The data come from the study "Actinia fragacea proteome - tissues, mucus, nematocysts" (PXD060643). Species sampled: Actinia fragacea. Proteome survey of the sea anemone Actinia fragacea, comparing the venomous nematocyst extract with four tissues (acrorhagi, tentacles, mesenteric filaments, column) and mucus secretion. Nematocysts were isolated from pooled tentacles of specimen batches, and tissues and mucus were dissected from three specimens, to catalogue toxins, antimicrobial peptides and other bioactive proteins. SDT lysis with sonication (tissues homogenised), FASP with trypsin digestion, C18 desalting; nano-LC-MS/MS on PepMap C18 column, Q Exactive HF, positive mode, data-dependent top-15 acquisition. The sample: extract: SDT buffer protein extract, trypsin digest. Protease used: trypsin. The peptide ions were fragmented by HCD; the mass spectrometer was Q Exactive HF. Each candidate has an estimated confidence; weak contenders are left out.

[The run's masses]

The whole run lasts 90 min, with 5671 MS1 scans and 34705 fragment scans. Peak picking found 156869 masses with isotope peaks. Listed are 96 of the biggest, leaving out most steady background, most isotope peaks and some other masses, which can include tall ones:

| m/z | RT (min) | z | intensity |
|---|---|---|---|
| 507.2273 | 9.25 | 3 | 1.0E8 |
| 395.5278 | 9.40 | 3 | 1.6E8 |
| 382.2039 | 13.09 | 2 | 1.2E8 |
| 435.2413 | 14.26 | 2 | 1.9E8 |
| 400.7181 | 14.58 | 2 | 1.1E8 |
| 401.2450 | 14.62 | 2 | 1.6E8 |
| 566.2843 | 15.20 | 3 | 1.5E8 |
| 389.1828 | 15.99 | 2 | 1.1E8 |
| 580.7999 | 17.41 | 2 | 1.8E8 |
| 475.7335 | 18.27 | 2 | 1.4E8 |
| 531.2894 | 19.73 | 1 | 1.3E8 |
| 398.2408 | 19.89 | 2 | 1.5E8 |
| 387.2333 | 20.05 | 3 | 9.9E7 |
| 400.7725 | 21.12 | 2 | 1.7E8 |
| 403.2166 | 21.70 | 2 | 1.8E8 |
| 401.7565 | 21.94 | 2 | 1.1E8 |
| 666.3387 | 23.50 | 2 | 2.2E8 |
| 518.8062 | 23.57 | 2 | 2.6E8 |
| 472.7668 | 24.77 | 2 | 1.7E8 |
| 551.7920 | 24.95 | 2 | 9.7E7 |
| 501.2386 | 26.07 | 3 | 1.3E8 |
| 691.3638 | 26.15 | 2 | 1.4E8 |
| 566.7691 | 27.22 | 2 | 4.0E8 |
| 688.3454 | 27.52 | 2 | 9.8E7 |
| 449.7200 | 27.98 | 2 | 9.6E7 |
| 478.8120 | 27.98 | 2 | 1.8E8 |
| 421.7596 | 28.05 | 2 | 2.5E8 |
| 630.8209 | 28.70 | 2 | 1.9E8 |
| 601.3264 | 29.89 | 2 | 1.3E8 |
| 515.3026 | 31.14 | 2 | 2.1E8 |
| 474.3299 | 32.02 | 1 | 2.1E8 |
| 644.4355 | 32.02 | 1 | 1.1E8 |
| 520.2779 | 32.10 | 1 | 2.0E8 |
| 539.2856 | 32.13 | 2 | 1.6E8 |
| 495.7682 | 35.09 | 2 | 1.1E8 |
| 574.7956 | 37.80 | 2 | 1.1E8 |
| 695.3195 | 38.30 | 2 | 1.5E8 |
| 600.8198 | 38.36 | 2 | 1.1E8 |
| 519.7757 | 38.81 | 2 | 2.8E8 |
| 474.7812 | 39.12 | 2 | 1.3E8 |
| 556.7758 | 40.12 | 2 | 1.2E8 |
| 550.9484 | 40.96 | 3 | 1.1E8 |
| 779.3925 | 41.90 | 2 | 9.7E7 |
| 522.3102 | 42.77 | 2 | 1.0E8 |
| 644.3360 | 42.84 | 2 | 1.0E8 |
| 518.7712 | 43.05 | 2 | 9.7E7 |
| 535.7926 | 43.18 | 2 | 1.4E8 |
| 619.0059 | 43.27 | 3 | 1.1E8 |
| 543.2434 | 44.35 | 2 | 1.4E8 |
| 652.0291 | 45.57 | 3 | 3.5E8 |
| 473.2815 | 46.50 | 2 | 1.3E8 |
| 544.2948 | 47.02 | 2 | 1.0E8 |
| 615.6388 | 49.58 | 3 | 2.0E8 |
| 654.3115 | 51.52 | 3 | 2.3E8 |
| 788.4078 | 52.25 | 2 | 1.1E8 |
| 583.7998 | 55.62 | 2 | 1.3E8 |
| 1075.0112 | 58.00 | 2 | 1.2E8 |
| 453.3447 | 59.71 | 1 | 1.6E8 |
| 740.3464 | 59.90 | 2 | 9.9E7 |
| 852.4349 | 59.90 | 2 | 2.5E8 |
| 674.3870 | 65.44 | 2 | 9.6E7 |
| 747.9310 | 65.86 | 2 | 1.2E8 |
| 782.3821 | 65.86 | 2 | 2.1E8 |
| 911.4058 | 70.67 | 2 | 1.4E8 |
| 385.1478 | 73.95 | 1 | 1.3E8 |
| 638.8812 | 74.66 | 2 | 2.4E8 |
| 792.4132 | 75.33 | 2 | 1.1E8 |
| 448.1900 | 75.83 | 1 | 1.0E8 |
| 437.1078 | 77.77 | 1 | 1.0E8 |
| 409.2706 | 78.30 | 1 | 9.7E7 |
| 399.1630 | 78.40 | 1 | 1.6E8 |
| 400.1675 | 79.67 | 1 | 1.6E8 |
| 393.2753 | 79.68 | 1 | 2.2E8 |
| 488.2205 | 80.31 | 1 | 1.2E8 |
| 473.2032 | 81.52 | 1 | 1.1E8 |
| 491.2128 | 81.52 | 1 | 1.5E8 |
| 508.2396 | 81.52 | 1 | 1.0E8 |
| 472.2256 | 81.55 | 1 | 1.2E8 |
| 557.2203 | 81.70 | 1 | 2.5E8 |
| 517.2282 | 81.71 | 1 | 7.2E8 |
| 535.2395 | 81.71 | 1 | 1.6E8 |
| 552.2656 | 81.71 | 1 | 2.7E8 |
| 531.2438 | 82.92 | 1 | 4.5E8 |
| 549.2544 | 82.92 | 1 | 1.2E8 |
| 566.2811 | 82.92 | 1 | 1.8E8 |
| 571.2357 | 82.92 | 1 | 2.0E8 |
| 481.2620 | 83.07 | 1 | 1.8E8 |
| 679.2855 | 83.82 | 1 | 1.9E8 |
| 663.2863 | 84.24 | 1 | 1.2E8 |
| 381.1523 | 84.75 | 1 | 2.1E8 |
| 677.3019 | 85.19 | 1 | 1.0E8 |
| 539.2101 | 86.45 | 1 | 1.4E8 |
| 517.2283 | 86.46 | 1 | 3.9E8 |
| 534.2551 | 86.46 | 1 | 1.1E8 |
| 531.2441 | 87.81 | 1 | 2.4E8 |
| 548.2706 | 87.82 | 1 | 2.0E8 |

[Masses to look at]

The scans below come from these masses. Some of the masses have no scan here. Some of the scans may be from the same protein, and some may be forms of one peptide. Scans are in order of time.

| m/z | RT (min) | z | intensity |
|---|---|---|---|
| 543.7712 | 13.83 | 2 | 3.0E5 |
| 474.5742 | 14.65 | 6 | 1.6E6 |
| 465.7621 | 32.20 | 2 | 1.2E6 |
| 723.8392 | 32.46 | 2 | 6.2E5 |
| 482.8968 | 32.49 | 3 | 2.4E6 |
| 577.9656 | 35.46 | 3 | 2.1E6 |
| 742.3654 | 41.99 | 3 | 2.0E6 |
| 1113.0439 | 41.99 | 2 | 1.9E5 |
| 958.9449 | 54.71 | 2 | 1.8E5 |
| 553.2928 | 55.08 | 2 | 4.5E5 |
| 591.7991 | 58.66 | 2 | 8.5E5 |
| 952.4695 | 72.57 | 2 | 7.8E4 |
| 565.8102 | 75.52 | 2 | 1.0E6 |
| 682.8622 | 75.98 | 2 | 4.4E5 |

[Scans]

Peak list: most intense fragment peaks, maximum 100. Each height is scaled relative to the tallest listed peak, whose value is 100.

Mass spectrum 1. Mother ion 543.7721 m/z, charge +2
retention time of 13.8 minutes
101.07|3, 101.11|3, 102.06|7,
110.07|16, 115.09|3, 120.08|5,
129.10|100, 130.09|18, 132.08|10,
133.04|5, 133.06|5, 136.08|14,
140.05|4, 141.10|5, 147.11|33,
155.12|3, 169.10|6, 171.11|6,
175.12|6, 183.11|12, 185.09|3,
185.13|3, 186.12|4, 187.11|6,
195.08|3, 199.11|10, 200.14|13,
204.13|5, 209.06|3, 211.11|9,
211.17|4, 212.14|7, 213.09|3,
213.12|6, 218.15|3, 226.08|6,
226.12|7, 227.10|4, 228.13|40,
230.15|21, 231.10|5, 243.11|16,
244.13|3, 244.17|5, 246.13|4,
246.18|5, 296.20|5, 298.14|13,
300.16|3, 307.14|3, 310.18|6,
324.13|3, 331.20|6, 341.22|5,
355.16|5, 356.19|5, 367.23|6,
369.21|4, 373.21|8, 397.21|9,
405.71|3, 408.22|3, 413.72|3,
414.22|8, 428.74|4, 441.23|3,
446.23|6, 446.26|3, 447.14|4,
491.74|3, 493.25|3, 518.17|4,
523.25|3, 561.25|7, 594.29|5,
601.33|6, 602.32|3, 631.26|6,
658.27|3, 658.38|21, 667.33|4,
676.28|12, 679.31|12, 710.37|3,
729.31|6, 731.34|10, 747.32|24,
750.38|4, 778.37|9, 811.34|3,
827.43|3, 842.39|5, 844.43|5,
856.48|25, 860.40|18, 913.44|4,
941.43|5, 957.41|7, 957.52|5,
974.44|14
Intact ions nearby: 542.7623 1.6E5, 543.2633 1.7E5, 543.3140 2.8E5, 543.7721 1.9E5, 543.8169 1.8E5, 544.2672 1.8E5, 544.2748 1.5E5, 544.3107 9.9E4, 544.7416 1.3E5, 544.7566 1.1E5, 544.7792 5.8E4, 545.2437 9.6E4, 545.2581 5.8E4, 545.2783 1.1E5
Rank 1: NQIHADFNK
Confidence: very high
Could also be: none in contention
From: Uncharacterized protein LOC116305247 (LOC116305247, A0A6P8IUJ8, Actinia tenebrosa)
Matched peaks: 101.07 = imm(Q), 101.11 = imm(K), 110.07 = imm(H), 120.08 = imm(F), 129.10 = y_1-H2O, 130.09 = y_1-NH3, 147.11 = y_1, 226.08 = b_2-NH3, 243.11 = b_2, 244.13 = y_2-NH3, 356.19 = b_3, 408.22 = y_3, 413.72 = y_7-H2O^2, 493.25 = b_4, 523.25 = y_4, 594.29 = y_5, 679.31 = b_6, 731.34 = y_6, 844.43 = y_7

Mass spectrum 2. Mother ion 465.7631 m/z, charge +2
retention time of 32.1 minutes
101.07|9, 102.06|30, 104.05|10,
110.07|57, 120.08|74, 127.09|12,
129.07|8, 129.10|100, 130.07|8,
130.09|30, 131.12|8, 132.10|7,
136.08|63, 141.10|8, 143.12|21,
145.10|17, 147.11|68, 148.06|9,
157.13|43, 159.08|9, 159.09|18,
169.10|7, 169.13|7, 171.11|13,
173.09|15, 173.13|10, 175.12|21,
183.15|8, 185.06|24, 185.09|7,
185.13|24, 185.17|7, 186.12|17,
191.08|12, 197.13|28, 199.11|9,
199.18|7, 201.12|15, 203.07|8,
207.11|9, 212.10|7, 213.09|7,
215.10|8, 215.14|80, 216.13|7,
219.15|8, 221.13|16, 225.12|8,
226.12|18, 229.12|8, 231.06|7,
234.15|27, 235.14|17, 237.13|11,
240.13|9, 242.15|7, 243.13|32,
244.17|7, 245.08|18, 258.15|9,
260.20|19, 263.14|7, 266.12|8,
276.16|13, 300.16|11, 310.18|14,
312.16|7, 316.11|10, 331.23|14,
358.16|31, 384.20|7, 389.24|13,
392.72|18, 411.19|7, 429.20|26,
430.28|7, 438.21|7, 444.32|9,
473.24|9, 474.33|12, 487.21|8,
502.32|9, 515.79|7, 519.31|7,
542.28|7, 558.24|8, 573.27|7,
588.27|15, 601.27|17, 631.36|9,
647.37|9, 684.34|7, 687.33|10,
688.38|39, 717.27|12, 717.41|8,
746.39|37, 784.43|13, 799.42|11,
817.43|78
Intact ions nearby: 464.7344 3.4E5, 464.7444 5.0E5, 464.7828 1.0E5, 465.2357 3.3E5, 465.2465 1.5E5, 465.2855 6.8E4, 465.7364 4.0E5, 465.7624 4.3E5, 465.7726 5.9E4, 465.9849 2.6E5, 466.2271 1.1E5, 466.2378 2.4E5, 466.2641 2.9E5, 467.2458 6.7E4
Rank 1: IADELLEK
Confidence: very high
Could also be: none in contention
From: Uncharacterized protein LOC116305821 (LOC116305821, A0A6P8IX32, Actinia tenebrosa)
Matched peaks: 102.06 = imm(E), 129.10 = y_1-H2O, 130.09 = y_1-NH3, 147.11 = y_1, 157.13 = a_2, 185.13 = b_2, 258.15 = y_2-H2O, 276.16 = y_2, 300.16 = b_3, 316.11 = ADE internal, 358.16 = DEL internal, 389.24 = y_3, 411.19 = b_4-H2O, 429.20 = b_4, 502.32 = y_4, 542.28 = b_5, 631.36 = y_5, 746.39 = y_6, 799.42 = y_7-H2O, 817.43 = y_7
Likely also present: DDNKEDIFVHQTAISK [z=4] - 231.06 = b_2, 234.15 = y_2, 519.31 = y_5, 647.37 = y_6, 717.27 = b_6, 784.43 = y_7

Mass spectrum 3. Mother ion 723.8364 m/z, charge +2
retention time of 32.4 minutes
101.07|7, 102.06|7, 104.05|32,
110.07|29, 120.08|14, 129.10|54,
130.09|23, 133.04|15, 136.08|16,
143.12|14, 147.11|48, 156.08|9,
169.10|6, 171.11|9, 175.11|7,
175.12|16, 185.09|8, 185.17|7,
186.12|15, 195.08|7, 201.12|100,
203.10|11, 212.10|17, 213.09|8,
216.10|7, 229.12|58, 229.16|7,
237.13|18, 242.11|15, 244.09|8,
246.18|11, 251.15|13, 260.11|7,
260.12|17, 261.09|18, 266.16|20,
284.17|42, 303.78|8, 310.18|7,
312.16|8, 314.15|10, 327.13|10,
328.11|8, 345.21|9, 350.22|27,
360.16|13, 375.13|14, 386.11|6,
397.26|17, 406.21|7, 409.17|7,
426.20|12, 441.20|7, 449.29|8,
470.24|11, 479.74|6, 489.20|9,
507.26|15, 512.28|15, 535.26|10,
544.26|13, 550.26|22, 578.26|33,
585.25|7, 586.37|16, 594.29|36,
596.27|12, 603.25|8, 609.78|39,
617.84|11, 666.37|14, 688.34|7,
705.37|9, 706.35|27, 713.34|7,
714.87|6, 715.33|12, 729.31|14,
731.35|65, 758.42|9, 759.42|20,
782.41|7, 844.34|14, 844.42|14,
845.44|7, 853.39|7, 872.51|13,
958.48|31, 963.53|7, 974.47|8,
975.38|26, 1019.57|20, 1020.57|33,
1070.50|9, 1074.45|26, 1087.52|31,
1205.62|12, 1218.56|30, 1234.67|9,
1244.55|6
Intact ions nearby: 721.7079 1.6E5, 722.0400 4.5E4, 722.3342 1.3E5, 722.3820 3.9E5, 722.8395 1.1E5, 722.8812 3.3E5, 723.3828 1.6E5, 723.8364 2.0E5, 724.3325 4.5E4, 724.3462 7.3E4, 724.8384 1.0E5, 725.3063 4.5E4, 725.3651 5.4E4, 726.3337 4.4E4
Rank 1: DIMENIHSTC[+57.0215]VK
Confidence: very high
Could also be: none in contention
From: Glutamate dehydrogenase (LOC116301251, A0A6P8IH17, Actinia tenebrosa)
Matched peaks: 102.06 = imm(E), 104.05 = imm(M), 110.07 = imm(H), 129.10 = y_1-H2O, 130.09 = y_1-NH3, 133.04 = imm(C(cam)), 147.11 = y_1, 201.12 = a_2, 216.10 = EN-CO internal, 229.12 = b_2, 229.16 = y_2-NH3, 244.09 = EN internal, 246.18 = y_2, 251.15 = IH internal, 260.11 = C[+57.0215]V internal, 261.09 = ME internal, 360.16 = b_3, 375.13 = MEN internal, 406.21 = y_3, 479.74 = y_8^2, 489.20 = b_4, 507.26 = y_4, 535.26 = y_9-H2O^2, 544.26 = y_9^2, 594.29 = y_5, 603.25 = b_5, 609.78 = y_10^2, 713.34 = y_6-H2O, 715.33 = precursor-NH3^2, 731.35 = y_6, 853.39 = b_7, 958.48 = y_8, 1070.50 = y_9-NH3, 1087.52 = y_9, 1218.56 = y_10

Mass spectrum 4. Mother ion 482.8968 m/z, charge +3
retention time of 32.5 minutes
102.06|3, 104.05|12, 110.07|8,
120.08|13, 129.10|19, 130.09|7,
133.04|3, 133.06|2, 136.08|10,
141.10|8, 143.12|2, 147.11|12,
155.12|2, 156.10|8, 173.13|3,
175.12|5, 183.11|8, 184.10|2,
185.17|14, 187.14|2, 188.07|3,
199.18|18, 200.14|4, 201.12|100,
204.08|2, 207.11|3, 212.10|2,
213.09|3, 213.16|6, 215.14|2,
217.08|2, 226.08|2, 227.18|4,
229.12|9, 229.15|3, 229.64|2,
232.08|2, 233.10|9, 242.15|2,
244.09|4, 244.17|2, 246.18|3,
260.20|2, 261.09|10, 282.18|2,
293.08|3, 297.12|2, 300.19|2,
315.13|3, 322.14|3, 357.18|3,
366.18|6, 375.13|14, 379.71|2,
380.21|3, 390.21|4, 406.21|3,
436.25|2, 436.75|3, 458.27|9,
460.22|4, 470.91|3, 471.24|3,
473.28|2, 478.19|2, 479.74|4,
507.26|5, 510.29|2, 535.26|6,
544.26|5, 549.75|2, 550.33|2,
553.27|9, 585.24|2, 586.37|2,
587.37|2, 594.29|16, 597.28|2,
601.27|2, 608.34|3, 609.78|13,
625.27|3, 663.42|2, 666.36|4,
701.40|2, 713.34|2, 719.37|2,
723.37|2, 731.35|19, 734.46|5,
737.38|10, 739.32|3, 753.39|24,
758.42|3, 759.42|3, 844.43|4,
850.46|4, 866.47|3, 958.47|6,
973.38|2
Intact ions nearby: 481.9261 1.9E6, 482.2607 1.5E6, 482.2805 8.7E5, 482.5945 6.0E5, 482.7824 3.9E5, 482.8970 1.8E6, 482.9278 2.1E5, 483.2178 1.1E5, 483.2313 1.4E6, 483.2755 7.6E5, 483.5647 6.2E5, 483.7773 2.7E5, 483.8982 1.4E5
Same neutral mass as scan 3, in a different charge state and at about the same time. Shared peaks include scan 3's y_3, y_4, y_5, y_6, y_8, y_8^2, y_9^2 and y_10^2.
Rank 1: DIMENIHSTC[+57.0215]VK
Confidence: very high
Could also be: none in contention
From: Glutamate dehydrogenase (LOC116301251, A0A6P8IH17, Actinia tenebrosa)
Matched peaks: 102.06 = imm(E), 104.05 = imm(M), 110.07 = imm(H), 129.10 = y_1-H2O, 130.09 = y_1-NH3, 133.04 = imm(C(cam)), 147.11 = y_1, 201.12 = a_2, 226.08 = EN-H2O internal, 229.12 = b_2, 229.15 = y_2-NH3, 233.10 = ME-CO internal, 244.09 = EN internal, 246.18 = y_2, 261.09 = ME internal, 357.18 = y_6-H2O^2, 366.18 = y_6^2, 375.13 = MEN internal, 406.21 = y_3, 479.74 = y_8^2, 507.26 = y_4, 535.26 = y_9-H2O^2, 544.26 = y_9^2, 594.29 = y_5, 601.27 = y_10-NH3^2, 609.78 = y_10^2, 713.34 = y_6-H2O, 731.35 = y_6, 844.43 = y_7, 958.47 = y_8

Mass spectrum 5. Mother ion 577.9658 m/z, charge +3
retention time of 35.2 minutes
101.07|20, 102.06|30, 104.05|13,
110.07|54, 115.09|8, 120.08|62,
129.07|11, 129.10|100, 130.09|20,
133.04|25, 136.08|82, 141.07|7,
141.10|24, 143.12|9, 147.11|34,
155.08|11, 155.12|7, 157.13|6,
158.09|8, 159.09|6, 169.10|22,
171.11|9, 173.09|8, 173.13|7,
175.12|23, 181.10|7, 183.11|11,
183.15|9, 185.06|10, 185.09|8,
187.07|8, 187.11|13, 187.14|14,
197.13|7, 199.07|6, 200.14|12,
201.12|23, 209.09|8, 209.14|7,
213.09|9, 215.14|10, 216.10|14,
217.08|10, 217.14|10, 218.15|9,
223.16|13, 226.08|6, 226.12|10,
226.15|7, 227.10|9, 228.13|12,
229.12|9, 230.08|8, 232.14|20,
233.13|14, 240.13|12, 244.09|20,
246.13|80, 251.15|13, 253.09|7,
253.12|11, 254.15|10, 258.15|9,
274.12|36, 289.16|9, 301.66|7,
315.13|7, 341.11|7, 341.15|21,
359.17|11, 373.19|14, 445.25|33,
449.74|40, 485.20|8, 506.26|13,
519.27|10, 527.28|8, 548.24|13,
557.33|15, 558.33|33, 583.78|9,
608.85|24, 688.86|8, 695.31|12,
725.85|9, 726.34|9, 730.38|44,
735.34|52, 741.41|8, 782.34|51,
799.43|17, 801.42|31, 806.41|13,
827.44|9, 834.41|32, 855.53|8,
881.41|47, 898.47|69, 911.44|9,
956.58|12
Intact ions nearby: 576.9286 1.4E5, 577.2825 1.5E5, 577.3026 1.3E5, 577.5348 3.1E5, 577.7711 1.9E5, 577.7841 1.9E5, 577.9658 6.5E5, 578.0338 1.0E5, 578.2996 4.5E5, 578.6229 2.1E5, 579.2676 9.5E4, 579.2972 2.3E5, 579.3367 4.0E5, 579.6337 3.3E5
Rank 1: HIGPNTDVPAGDIGVGGR
Confidence: very high
Could also be: none in contention
From: Glutamate dehydrogenase (LOC116301251, A0A6P8IH17, Actinia tenebrosa)
Matched peaks: 110.07 = imm(H), 158.09 = y_1-NH3, 175.12 = y_1, 223.16 = a_2, 226.12 = PAG internal, 232.14 = y_2, 244.09 = AGD internal, 251.15 = b_2, 289.16 = y_3, 301.66 = b_6-H2O^2, 341.15 = PAGD internal, 359.17 = b_7-H2O^2, 445.25 = y_5, 449.74 = y_10^2, 519.27 = b_5, 558.33 = y_6, 730.38 = y_8, 735.34 = b_7, 801.42 = y_9, 806.41 = a_8, 834.41 = b_8, 898.47 = y_10

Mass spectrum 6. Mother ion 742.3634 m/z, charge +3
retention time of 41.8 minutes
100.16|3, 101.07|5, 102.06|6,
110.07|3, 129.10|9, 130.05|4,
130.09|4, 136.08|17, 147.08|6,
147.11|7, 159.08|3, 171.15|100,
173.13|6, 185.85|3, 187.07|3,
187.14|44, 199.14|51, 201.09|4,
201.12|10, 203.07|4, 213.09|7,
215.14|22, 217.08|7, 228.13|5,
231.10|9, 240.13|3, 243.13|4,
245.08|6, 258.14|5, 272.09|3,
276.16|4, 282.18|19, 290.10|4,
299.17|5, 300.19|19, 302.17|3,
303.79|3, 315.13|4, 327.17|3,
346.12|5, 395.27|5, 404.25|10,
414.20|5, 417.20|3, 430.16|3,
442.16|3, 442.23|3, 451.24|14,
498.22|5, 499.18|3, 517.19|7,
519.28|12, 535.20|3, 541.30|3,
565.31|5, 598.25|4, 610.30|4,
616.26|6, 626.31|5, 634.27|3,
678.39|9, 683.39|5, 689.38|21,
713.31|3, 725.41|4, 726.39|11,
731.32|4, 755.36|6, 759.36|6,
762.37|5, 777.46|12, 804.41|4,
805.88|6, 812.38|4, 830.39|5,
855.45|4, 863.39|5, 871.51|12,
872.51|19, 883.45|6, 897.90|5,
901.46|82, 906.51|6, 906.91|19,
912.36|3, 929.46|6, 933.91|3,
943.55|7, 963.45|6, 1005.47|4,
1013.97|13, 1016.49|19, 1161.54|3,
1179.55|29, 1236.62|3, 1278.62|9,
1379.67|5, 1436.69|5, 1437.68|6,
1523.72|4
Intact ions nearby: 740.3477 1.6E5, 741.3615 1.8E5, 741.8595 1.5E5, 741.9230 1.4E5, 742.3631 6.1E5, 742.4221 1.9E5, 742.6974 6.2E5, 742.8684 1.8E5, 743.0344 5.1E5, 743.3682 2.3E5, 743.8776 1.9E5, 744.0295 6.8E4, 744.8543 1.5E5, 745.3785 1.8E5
Rank 1: VVTLSDSSGTVYDPDGIDKEK
Confidence: high
Could also be: none in contention
From: Glutamate dehydrogenase (LOC116301251, A0A6P8IH17, Actinia tenebrosa)
Matched peaks: 102.06 = imm(E), 129.10 = y_1-H2O, 130.09 = y_1-NH3, 136.08 = imm(Y), 147.11 = y_1, 159.08 = GT internal, 171.15 = a_2, 173.13 = VT-CO internal, 187.14 = TL-CO internal, 199.14 = b_2, 201.12 = VT internal, 203.07 = SD internal, 213.09 = DP internal, 215.14 = TL internal, 258.14 = y_2-H2O, 272.09 = SDS-H2O internal, 276.16 = y_2, 282.18 = b_3-H2O, 290.10 = SDS internal, 300.19 = b_3, 302.17 = TLS internal, 395.27 = b_4-H2O, 404.25 = y_3, 417.20 = TLSD internal, 442.23 = y_8-H2O^2, 451.24 = y_8^2, 498.22 = PDGID internal, 519.28 = y_4, 626.31 = PDGIDK internal, 689.38 = y_6, 762.37 = y_14^2, 804.41 = y_7, 805.88 = y_15^2, 863.39 = y_16^2, 883.45 = y_8-H2O, 897.90 = y_17-H2O^2, 901.46 = y_8, 906.91 = y_17^2, 929.46 = b_10-H2O, 963.45 = y_18^2, 1005.47 = y_19-NH3^2, 1013.97 = y_19^2, 1016.49 = y_9, 1161.54 = y_10-H2O, 1179.55 = y_10, 1278.62 = y_11, 1379.67 = y_12, 1436.69 = y_13, 1437.68 = y_13 isotope, 1523.72 = y_14

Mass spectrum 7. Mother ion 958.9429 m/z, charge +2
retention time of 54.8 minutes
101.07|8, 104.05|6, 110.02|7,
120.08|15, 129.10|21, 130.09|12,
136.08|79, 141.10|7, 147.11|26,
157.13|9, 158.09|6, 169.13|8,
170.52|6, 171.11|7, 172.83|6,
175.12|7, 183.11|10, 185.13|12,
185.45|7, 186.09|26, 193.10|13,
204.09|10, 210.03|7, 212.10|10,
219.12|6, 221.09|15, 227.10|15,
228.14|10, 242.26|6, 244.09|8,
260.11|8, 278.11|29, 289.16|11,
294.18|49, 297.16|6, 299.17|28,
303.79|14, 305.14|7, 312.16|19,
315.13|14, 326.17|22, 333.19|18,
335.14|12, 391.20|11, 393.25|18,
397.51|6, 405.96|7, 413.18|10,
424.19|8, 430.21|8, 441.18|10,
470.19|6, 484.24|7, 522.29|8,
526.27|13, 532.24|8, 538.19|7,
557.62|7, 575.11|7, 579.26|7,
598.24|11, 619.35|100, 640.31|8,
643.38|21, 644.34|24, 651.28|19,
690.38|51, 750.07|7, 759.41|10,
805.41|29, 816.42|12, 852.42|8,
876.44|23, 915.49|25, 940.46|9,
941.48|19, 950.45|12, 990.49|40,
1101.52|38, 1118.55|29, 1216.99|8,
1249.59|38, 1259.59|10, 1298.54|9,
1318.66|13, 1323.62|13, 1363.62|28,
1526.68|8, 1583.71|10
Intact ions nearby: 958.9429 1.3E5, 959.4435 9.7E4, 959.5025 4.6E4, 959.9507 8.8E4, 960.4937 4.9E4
Rank 1: IGYGYNMQNADAPEVFK
Confidence: very high
Could also be: none in contention
From: Uncharacterized protein LOC116305247 (LOC116305247, A0A6P8IUJ8, Actinia tenebrosa)
Matched peaks: 101.07 = imm(Q), 104.05 = imm(M), 120.08 = imm(F), 129.10 = y_1-H2O, 130.09 = y_1-NH3, 136.08 = imm(Y), 147.11 = y_1, 158.09 = NA-CO internal, 171.11 = b_2, 186.09 = NA internal, 193.10 = GY-CO internal, 221.09 = GY internal, 227.10 = PE internal, 260.11 = MQ internal, 278.11 = YN internal, 294.18 = y_2, 326.17 = PEV internal, 335.14 = GYN internal, 391.20 = b_4, 393.25 = y_3, 430.21 = y_8-NH3^2, 441.18 = GYGY internal, 522.29 = y_4, 619.35 = y_5, 651.28 = b_6-NH3, 690.38 = y_6, 805.41 = y_7, 876.44 = y_8, 950.45 = precursor-NH3^2, 990.49 = y_9, 1101.52 = y_10-NH3, 1118.55 = y_10, 1249.59 = y_11, 1298.54 = b_12, 1363.62 = y_12, 1526.68 = y_13, 1583.71 = y_14

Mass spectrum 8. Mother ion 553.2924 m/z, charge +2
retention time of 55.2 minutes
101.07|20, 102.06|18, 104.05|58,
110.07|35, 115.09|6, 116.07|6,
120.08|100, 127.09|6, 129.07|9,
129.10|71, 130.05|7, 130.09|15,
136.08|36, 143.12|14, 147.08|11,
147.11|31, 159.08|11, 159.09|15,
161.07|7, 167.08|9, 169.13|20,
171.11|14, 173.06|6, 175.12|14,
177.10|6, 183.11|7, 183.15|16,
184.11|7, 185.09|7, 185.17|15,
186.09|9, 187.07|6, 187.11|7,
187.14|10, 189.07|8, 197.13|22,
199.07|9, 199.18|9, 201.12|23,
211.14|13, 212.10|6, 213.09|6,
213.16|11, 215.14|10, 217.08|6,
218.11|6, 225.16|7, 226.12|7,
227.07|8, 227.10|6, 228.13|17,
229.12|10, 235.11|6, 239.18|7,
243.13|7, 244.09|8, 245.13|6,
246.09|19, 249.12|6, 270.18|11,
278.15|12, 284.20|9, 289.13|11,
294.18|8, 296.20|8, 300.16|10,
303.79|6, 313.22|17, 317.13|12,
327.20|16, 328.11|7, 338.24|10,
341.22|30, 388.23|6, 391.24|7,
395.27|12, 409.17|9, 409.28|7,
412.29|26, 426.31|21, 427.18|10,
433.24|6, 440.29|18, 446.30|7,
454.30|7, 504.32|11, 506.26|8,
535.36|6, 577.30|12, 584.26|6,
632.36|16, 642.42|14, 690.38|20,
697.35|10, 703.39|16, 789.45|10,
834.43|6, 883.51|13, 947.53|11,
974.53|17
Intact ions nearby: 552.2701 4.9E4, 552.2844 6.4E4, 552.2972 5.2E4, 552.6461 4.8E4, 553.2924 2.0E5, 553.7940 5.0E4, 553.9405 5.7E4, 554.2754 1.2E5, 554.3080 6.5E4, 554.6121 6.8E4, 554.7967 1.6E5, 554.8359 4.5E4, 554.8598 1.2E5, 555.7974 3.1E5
Rank 1: MGGAVLADIMK
Confidence: very high
Could also be: none in contention
From: Actin-related protein 2 (LOC116289565, A0A6P8HB76, Actinia tenebrosa)
Matched peaks: 104.05 = imm(M), 129.10 = y_1-H2O, 130.09 = y_1-NH3, 147.11 = y_1, 161.07 = a_2, 189.07 = b_2, 246.09 = b_3, 278.15 = y_2, 289.13 = a_4, 317.13 = b_4, 391.24 = y_3, 506.26 = y_4, 577.30 = y_5, 690.38 = y_6, 789.45 = y_7, 974.53 = y_10

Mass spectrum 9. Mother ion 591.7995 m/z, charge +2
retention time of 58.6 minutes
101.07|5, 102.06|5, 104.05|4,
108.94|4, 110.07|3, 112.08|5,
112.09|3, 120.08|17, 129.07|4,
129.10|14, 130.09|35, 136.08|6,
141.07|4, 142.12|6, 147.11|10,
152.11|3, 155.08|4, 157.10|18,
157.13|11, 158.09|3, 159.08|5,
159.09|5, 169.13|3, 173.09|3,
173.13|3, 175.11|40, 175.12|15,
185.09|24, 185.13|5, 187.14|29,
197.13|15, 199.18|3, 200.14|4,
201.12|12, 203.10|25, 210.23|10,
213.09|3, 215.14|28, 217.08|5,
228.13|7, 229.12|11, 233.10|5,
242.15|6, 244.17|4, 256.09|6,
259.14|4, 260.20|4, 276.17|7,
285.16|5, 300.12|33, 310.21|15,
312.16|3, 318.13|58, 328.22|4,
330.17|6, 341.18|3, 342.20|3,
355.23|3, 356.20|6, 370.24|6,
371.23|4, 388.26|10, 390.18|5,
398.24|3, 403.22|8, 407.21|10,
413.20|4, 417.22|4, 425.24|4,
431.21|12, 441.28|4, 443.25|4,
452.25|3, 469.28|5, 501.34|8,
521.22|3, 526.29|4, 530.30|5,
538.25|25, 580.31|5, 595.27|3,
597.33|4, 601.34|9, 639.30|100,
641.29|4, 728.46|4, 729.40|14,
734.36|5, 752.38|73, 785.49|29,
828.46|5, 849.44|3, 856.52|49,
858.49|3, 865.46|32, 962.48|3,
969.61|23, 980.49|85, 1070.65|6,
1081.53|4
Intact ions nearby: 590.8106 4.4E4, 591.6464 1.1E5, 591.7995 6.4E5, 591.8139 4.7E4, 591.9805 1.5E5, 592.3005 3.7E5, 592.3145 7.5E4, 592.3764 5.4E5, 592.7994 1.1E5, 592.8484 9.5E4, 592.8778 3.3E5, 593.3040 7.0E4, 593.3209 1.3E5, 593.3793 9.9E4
Rank 1: TTDLLTMMTR
Confidence: very high
Could also be: none in contention
From: Caspase-3-like isoform X1 (LOC116303938, A0A6P8IR53, Actinia tenebrosa)
Matched peaks: 104.05 = imm(M), 112.09 = imm(R-NH3), 158.09 = y_1-NH3, 175.11 = a_2, 175.12 = y_1, 185.09 = b_2-H2O, 187.14 = LT-CO internal, 197.13 = LT-H2O internal, 201.12 = DL-CO internal, 203.10 = b_2, 215.14 = LT internal, 217.08 = TD internal, 229.12 = DL internal, 233.10 = TM internal, 259.14 = y_2-NH3, 276.17 = y_2, 300.12 = b_3-H2O, 310.21 = LLT-H2O internal, 312.16 = TDL-H2O internal, 318.13 = b_3, 328.22 = LLT internal, 330.17 = TDL internal, 342.20 = DLL internal, 390.18 = y_3-NH3, 403.22 = a_4, 407.21 = y_3, 413.20 = b_4-H2O, 431.21 = b_4, 443.25 = TDLL internal, 521.22 = y_4-NH3, 526.29 = b_5-H2O, 538.25 = y_4, 639.30 = y_5, 734.36 = y_6-H2O, 752.38 = y_6, 865.46 = y_7, 962.48 = y_8-H2O, 980.49 = y_8, 1081.53 = y_9

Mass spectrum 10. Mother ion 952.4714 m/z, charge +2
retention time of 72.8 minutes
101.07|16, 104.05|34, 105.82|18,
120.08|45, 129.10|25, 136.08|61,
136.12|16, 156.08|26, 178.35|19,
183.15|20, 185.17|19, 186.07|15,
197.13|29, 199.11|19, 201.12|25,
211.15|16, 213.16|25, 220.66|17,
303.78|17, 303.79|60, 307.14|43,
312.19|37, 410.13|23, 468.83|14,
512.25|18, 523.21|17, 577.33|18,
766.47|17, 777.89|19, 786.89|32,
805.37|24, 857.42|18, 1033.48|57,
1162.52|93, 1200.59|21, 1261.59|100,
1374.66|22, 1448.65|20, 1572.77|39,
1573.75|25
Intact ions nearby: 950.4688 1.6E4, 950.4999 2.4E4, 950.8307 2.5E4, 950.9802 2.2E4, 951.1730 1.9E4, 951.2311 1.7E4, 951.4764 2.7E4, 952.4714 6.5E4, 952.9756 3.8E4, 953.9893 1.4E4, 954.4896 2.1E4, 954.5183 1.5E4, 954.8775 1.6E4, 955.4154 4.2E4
Rank 1: unassigned

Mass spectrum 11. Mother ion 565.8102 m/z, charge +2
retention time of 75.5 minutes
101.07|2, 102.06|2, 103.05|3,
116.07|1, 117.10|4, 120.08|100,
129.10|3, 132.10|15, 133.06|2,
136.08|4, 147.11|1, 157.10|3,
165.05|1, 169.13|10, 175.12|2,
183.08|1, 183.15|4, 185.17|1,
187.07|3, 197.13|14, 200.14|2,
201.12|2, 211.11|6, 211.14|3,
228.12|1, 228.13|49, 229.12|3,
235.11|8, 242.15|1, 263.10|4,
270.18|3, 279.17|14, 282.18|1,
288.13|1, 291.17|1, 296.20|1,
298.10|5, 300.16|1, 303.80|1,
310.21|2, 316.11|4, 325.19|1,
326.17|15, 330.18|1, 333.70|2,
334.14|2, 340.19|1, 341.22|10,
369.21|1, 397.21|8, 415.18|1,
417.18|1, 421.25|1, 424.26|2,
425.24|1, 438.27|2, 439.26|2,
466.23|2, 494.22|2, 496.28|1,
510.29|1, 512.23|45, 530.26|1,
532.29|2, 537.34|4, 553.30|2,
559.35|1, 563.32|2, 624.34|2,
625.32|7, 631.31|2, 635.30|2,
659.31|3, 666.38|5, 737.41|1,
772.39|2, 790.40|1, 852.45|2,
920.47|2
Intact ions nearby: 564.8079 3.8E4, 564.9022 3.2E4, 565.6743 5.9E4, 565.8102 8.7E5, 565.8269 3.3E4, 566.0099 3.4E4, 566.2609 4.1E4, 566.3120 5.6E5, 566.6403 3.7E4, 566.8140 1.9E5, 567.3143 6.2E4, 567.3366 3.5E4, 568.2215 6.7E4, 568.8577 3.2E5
Rank 1: VQIPVEADFL
Confidence: very high
Could also be: none in contention
From: Caspase-3-like isoform X1 (LOC116303938, A0A6P8IR53, Actinia tenebrosa)
Matched peaks: 101.07 = imm(Q), 102.06 = imm(E), 120.08 = imm(F), 132.10 = y_1, 169.13 = PV-CO internal, 183.15 = IP-CO internal, 187.07 = AD internal, 197.13 = PV internal, 200.14 = a_2, 201.12 = VE-CO internal, 211.11 = b_2-NH3, 211.14 = IP internal, 228.13 = b_2, 229.12 = VE internal, 235.11 = DF-CO internal, 242.15 = QI internal, 263.10 = DF internal, 279.17 = y_2, 298.10 = EAD-H2O internal, 300.16 = VEA internal, 310.21 = IPV internal, 316.11 = EAD internal, 326.17 = PVE internal, 334.14 = ADF internal, 341.22 = b_3, 397.21 = PVEA internal, 415.18 = VEAD internal, 421.25 = b_4-NH3, 438.27 = b_4, 439.26 = IPVE internal, 512.23 = PVEAD internal, 537.34 = b_5, 659.31 = PVEADF internal, 666.38 = b_6, 737.41 = b_7, 772.39 = y_7-H2O, 790.40 = y_7, 852.45 = b_8

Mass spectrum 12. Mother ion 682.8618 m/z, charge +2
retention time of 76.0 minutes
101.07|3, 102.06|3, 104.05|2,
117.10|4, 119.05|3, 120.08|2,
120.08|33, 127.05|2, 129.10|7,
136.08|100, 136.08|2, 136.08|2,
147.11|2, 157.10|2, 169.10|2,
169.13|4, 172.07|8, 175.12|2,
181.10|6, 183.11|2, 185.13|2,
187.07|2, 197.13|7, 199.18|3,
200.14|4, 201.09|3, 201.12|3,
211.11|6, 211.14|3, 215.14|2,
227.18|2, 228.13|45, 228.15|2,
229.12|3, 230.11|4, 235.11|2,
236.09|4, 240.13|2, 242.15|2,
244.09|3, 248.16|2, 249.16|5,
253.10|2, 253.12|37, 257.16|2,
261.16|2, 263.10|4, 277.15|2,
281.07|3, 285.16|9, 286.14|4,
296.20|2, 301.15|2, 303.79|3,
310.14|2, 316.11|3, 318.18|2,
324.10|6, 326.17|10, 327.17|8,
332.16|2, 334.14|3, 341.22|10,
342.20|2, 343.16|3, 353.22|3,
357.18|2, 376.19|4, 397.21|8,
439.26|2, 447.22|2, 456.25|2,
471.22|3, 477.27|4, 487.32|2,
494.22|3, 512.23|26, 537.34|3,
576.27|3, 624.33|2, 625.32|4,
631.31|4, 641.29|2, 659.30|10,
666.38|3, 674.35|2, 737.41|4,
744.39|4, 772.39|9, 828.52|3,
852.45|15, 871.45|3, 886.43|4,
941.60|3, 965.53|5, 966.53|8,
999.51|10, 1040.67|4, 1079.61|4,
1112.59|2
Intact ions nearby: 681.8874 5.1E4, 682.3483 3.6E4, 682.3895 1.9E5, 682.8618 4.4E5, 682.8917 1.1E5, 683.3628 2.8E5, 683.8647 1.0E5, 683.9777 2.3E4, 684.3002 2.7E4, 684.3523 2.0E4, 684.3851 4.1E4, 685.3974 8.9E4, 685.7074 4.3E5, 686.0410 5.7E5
Against scan 11, this peptide measures about 234.10 Da heavier. Shared peaks include that scan's b_2, b_3, b_5, b_6, b_7 and b_8.
Rank 1: VQIPVEADFLYA
Confidence: very high
Could also be: none in contention
From: Caspase-3-like isoform X1 (LOC116303938, A0A6P8IR53, Actinia tenebrosa)
Matched peaks: 101.07 = imm(Q), 102.06 = imm(E), 120.08 = imm(F), 136.08 = imm(Y), 169.13 = PV-CO internal, 187.07 = AD internal, 197.13 = PV internal, 200.14 = a_2, 201.09 = EA internal, 201.12 = VE-CO internal, 211.11 = b_2-NH3, 211.14 = IP internal, 228.13 = b_2, 229.12 = VE internal, 235.11 = y_2-H2O, 242.15 = QI internal, 249.16 = LY-CO internal, 253.12 = y_2, 261.16 = FL internal, 263.10 = DF internal, 277.15 = LY internal, 316.11 = EAD internal, 326.17 = PVE internal, 334.14 = ADF internal, 341.22 = b_3, 376.19 = DFL internal, 397.21 = PVEA internal, 439.26 = IPVE internal, 447.22 = ADFL internal, 512.23 = PVEAD internal, 537.34 = b_5, 659.30 = PVEADF internal, 666.38 = b_6, 674.35 = precursor-NH3^2, 737.41 = b_7, 852.45 = b_8, 999.51 = b_9, 1112.59 = b_10

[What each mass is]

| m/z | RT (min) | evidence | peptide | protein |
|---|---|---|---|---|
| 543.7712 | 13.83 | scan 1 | NQIHADFNK | Uncharacterized protein LOC116305247 (A0A6P8IUJ8) |
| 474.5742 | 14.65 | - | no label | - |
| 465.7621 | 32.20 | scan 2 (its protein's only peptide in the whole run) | IADELLEK | Uncharacterized protein LOC116305821 (A0A6P8IX32) (rests on one peptide) |
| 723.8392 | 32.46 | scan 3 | DIMENIHSTC[+57.0215]VK | Glutamate dehydrogenase (A0A6P8IH17) |
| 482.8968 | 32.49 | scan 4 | DIMENIHSTC[+57.0215]VK | Glutamate dehydrogenase (A0A6P8IH17) |
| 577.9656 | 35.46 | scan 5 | HIGPNTDVPAGDIGVGGR | Glutamate dehydrogenase (A0A6P8IH17) |
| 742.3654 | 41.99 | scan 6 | VVTLSDSSGTVYDPDGIDKEK | Glutamate dehydrogenase (A0A6P8IH17) |
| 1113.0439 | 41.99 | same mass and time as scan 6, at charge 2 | VVTLSDSSGTVYDPDGIDKEK | Glutamate dehydrogenase (A0A6P8IH17) |
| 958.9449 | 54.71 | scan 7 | IGYGYNMQNADAPEVFK | Uncharacterized protein LOC116305247 (A0A6P8IUJ8) |
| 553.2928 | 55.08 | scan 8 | MGGAVLADIMK | Actin-related protein 2 (A0A6P8HB76) |
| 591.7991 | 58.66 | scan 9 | TTDLLTMMTR | Caspase-3-like isoform X1 (A0A6P8IR53) |
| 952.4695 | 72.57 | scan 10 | no label | - |
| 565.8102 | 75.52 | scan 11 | VQIPVEADFL | Caspase-3-like isoform X1 (A0A6P8IR53) |
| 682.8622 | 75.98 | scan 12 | VQIPVEADFLYA | Caspase-3-like isoform X1 (A0A6P8IR53) |

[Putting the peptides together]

- Scans 1 and 7: 2 peptides of Uncharacterized protein LOC116305247 (LOC116305247, A0A6P8IUJ8, Actinia tenebrosa). These scans cover residues 49-74 of its 307 residues.
- Scans 3, 4, 5 and 6: 3 peptides of Glutamate dehydrogenase (LOC116301251, A0A6P8IH17, Actinia tenebrosa). These scans cover residues 198-215, 299-319 and 445-456 of its 490 residues.
- Scans 9, 11 and 12: 3 peptides of Caspase-3-like isoform X1 (LOC116303938, A0A6P8IR53, Actinia tenebrosa). These scans cover residues 314-325 and 358-367 of its 411 residues.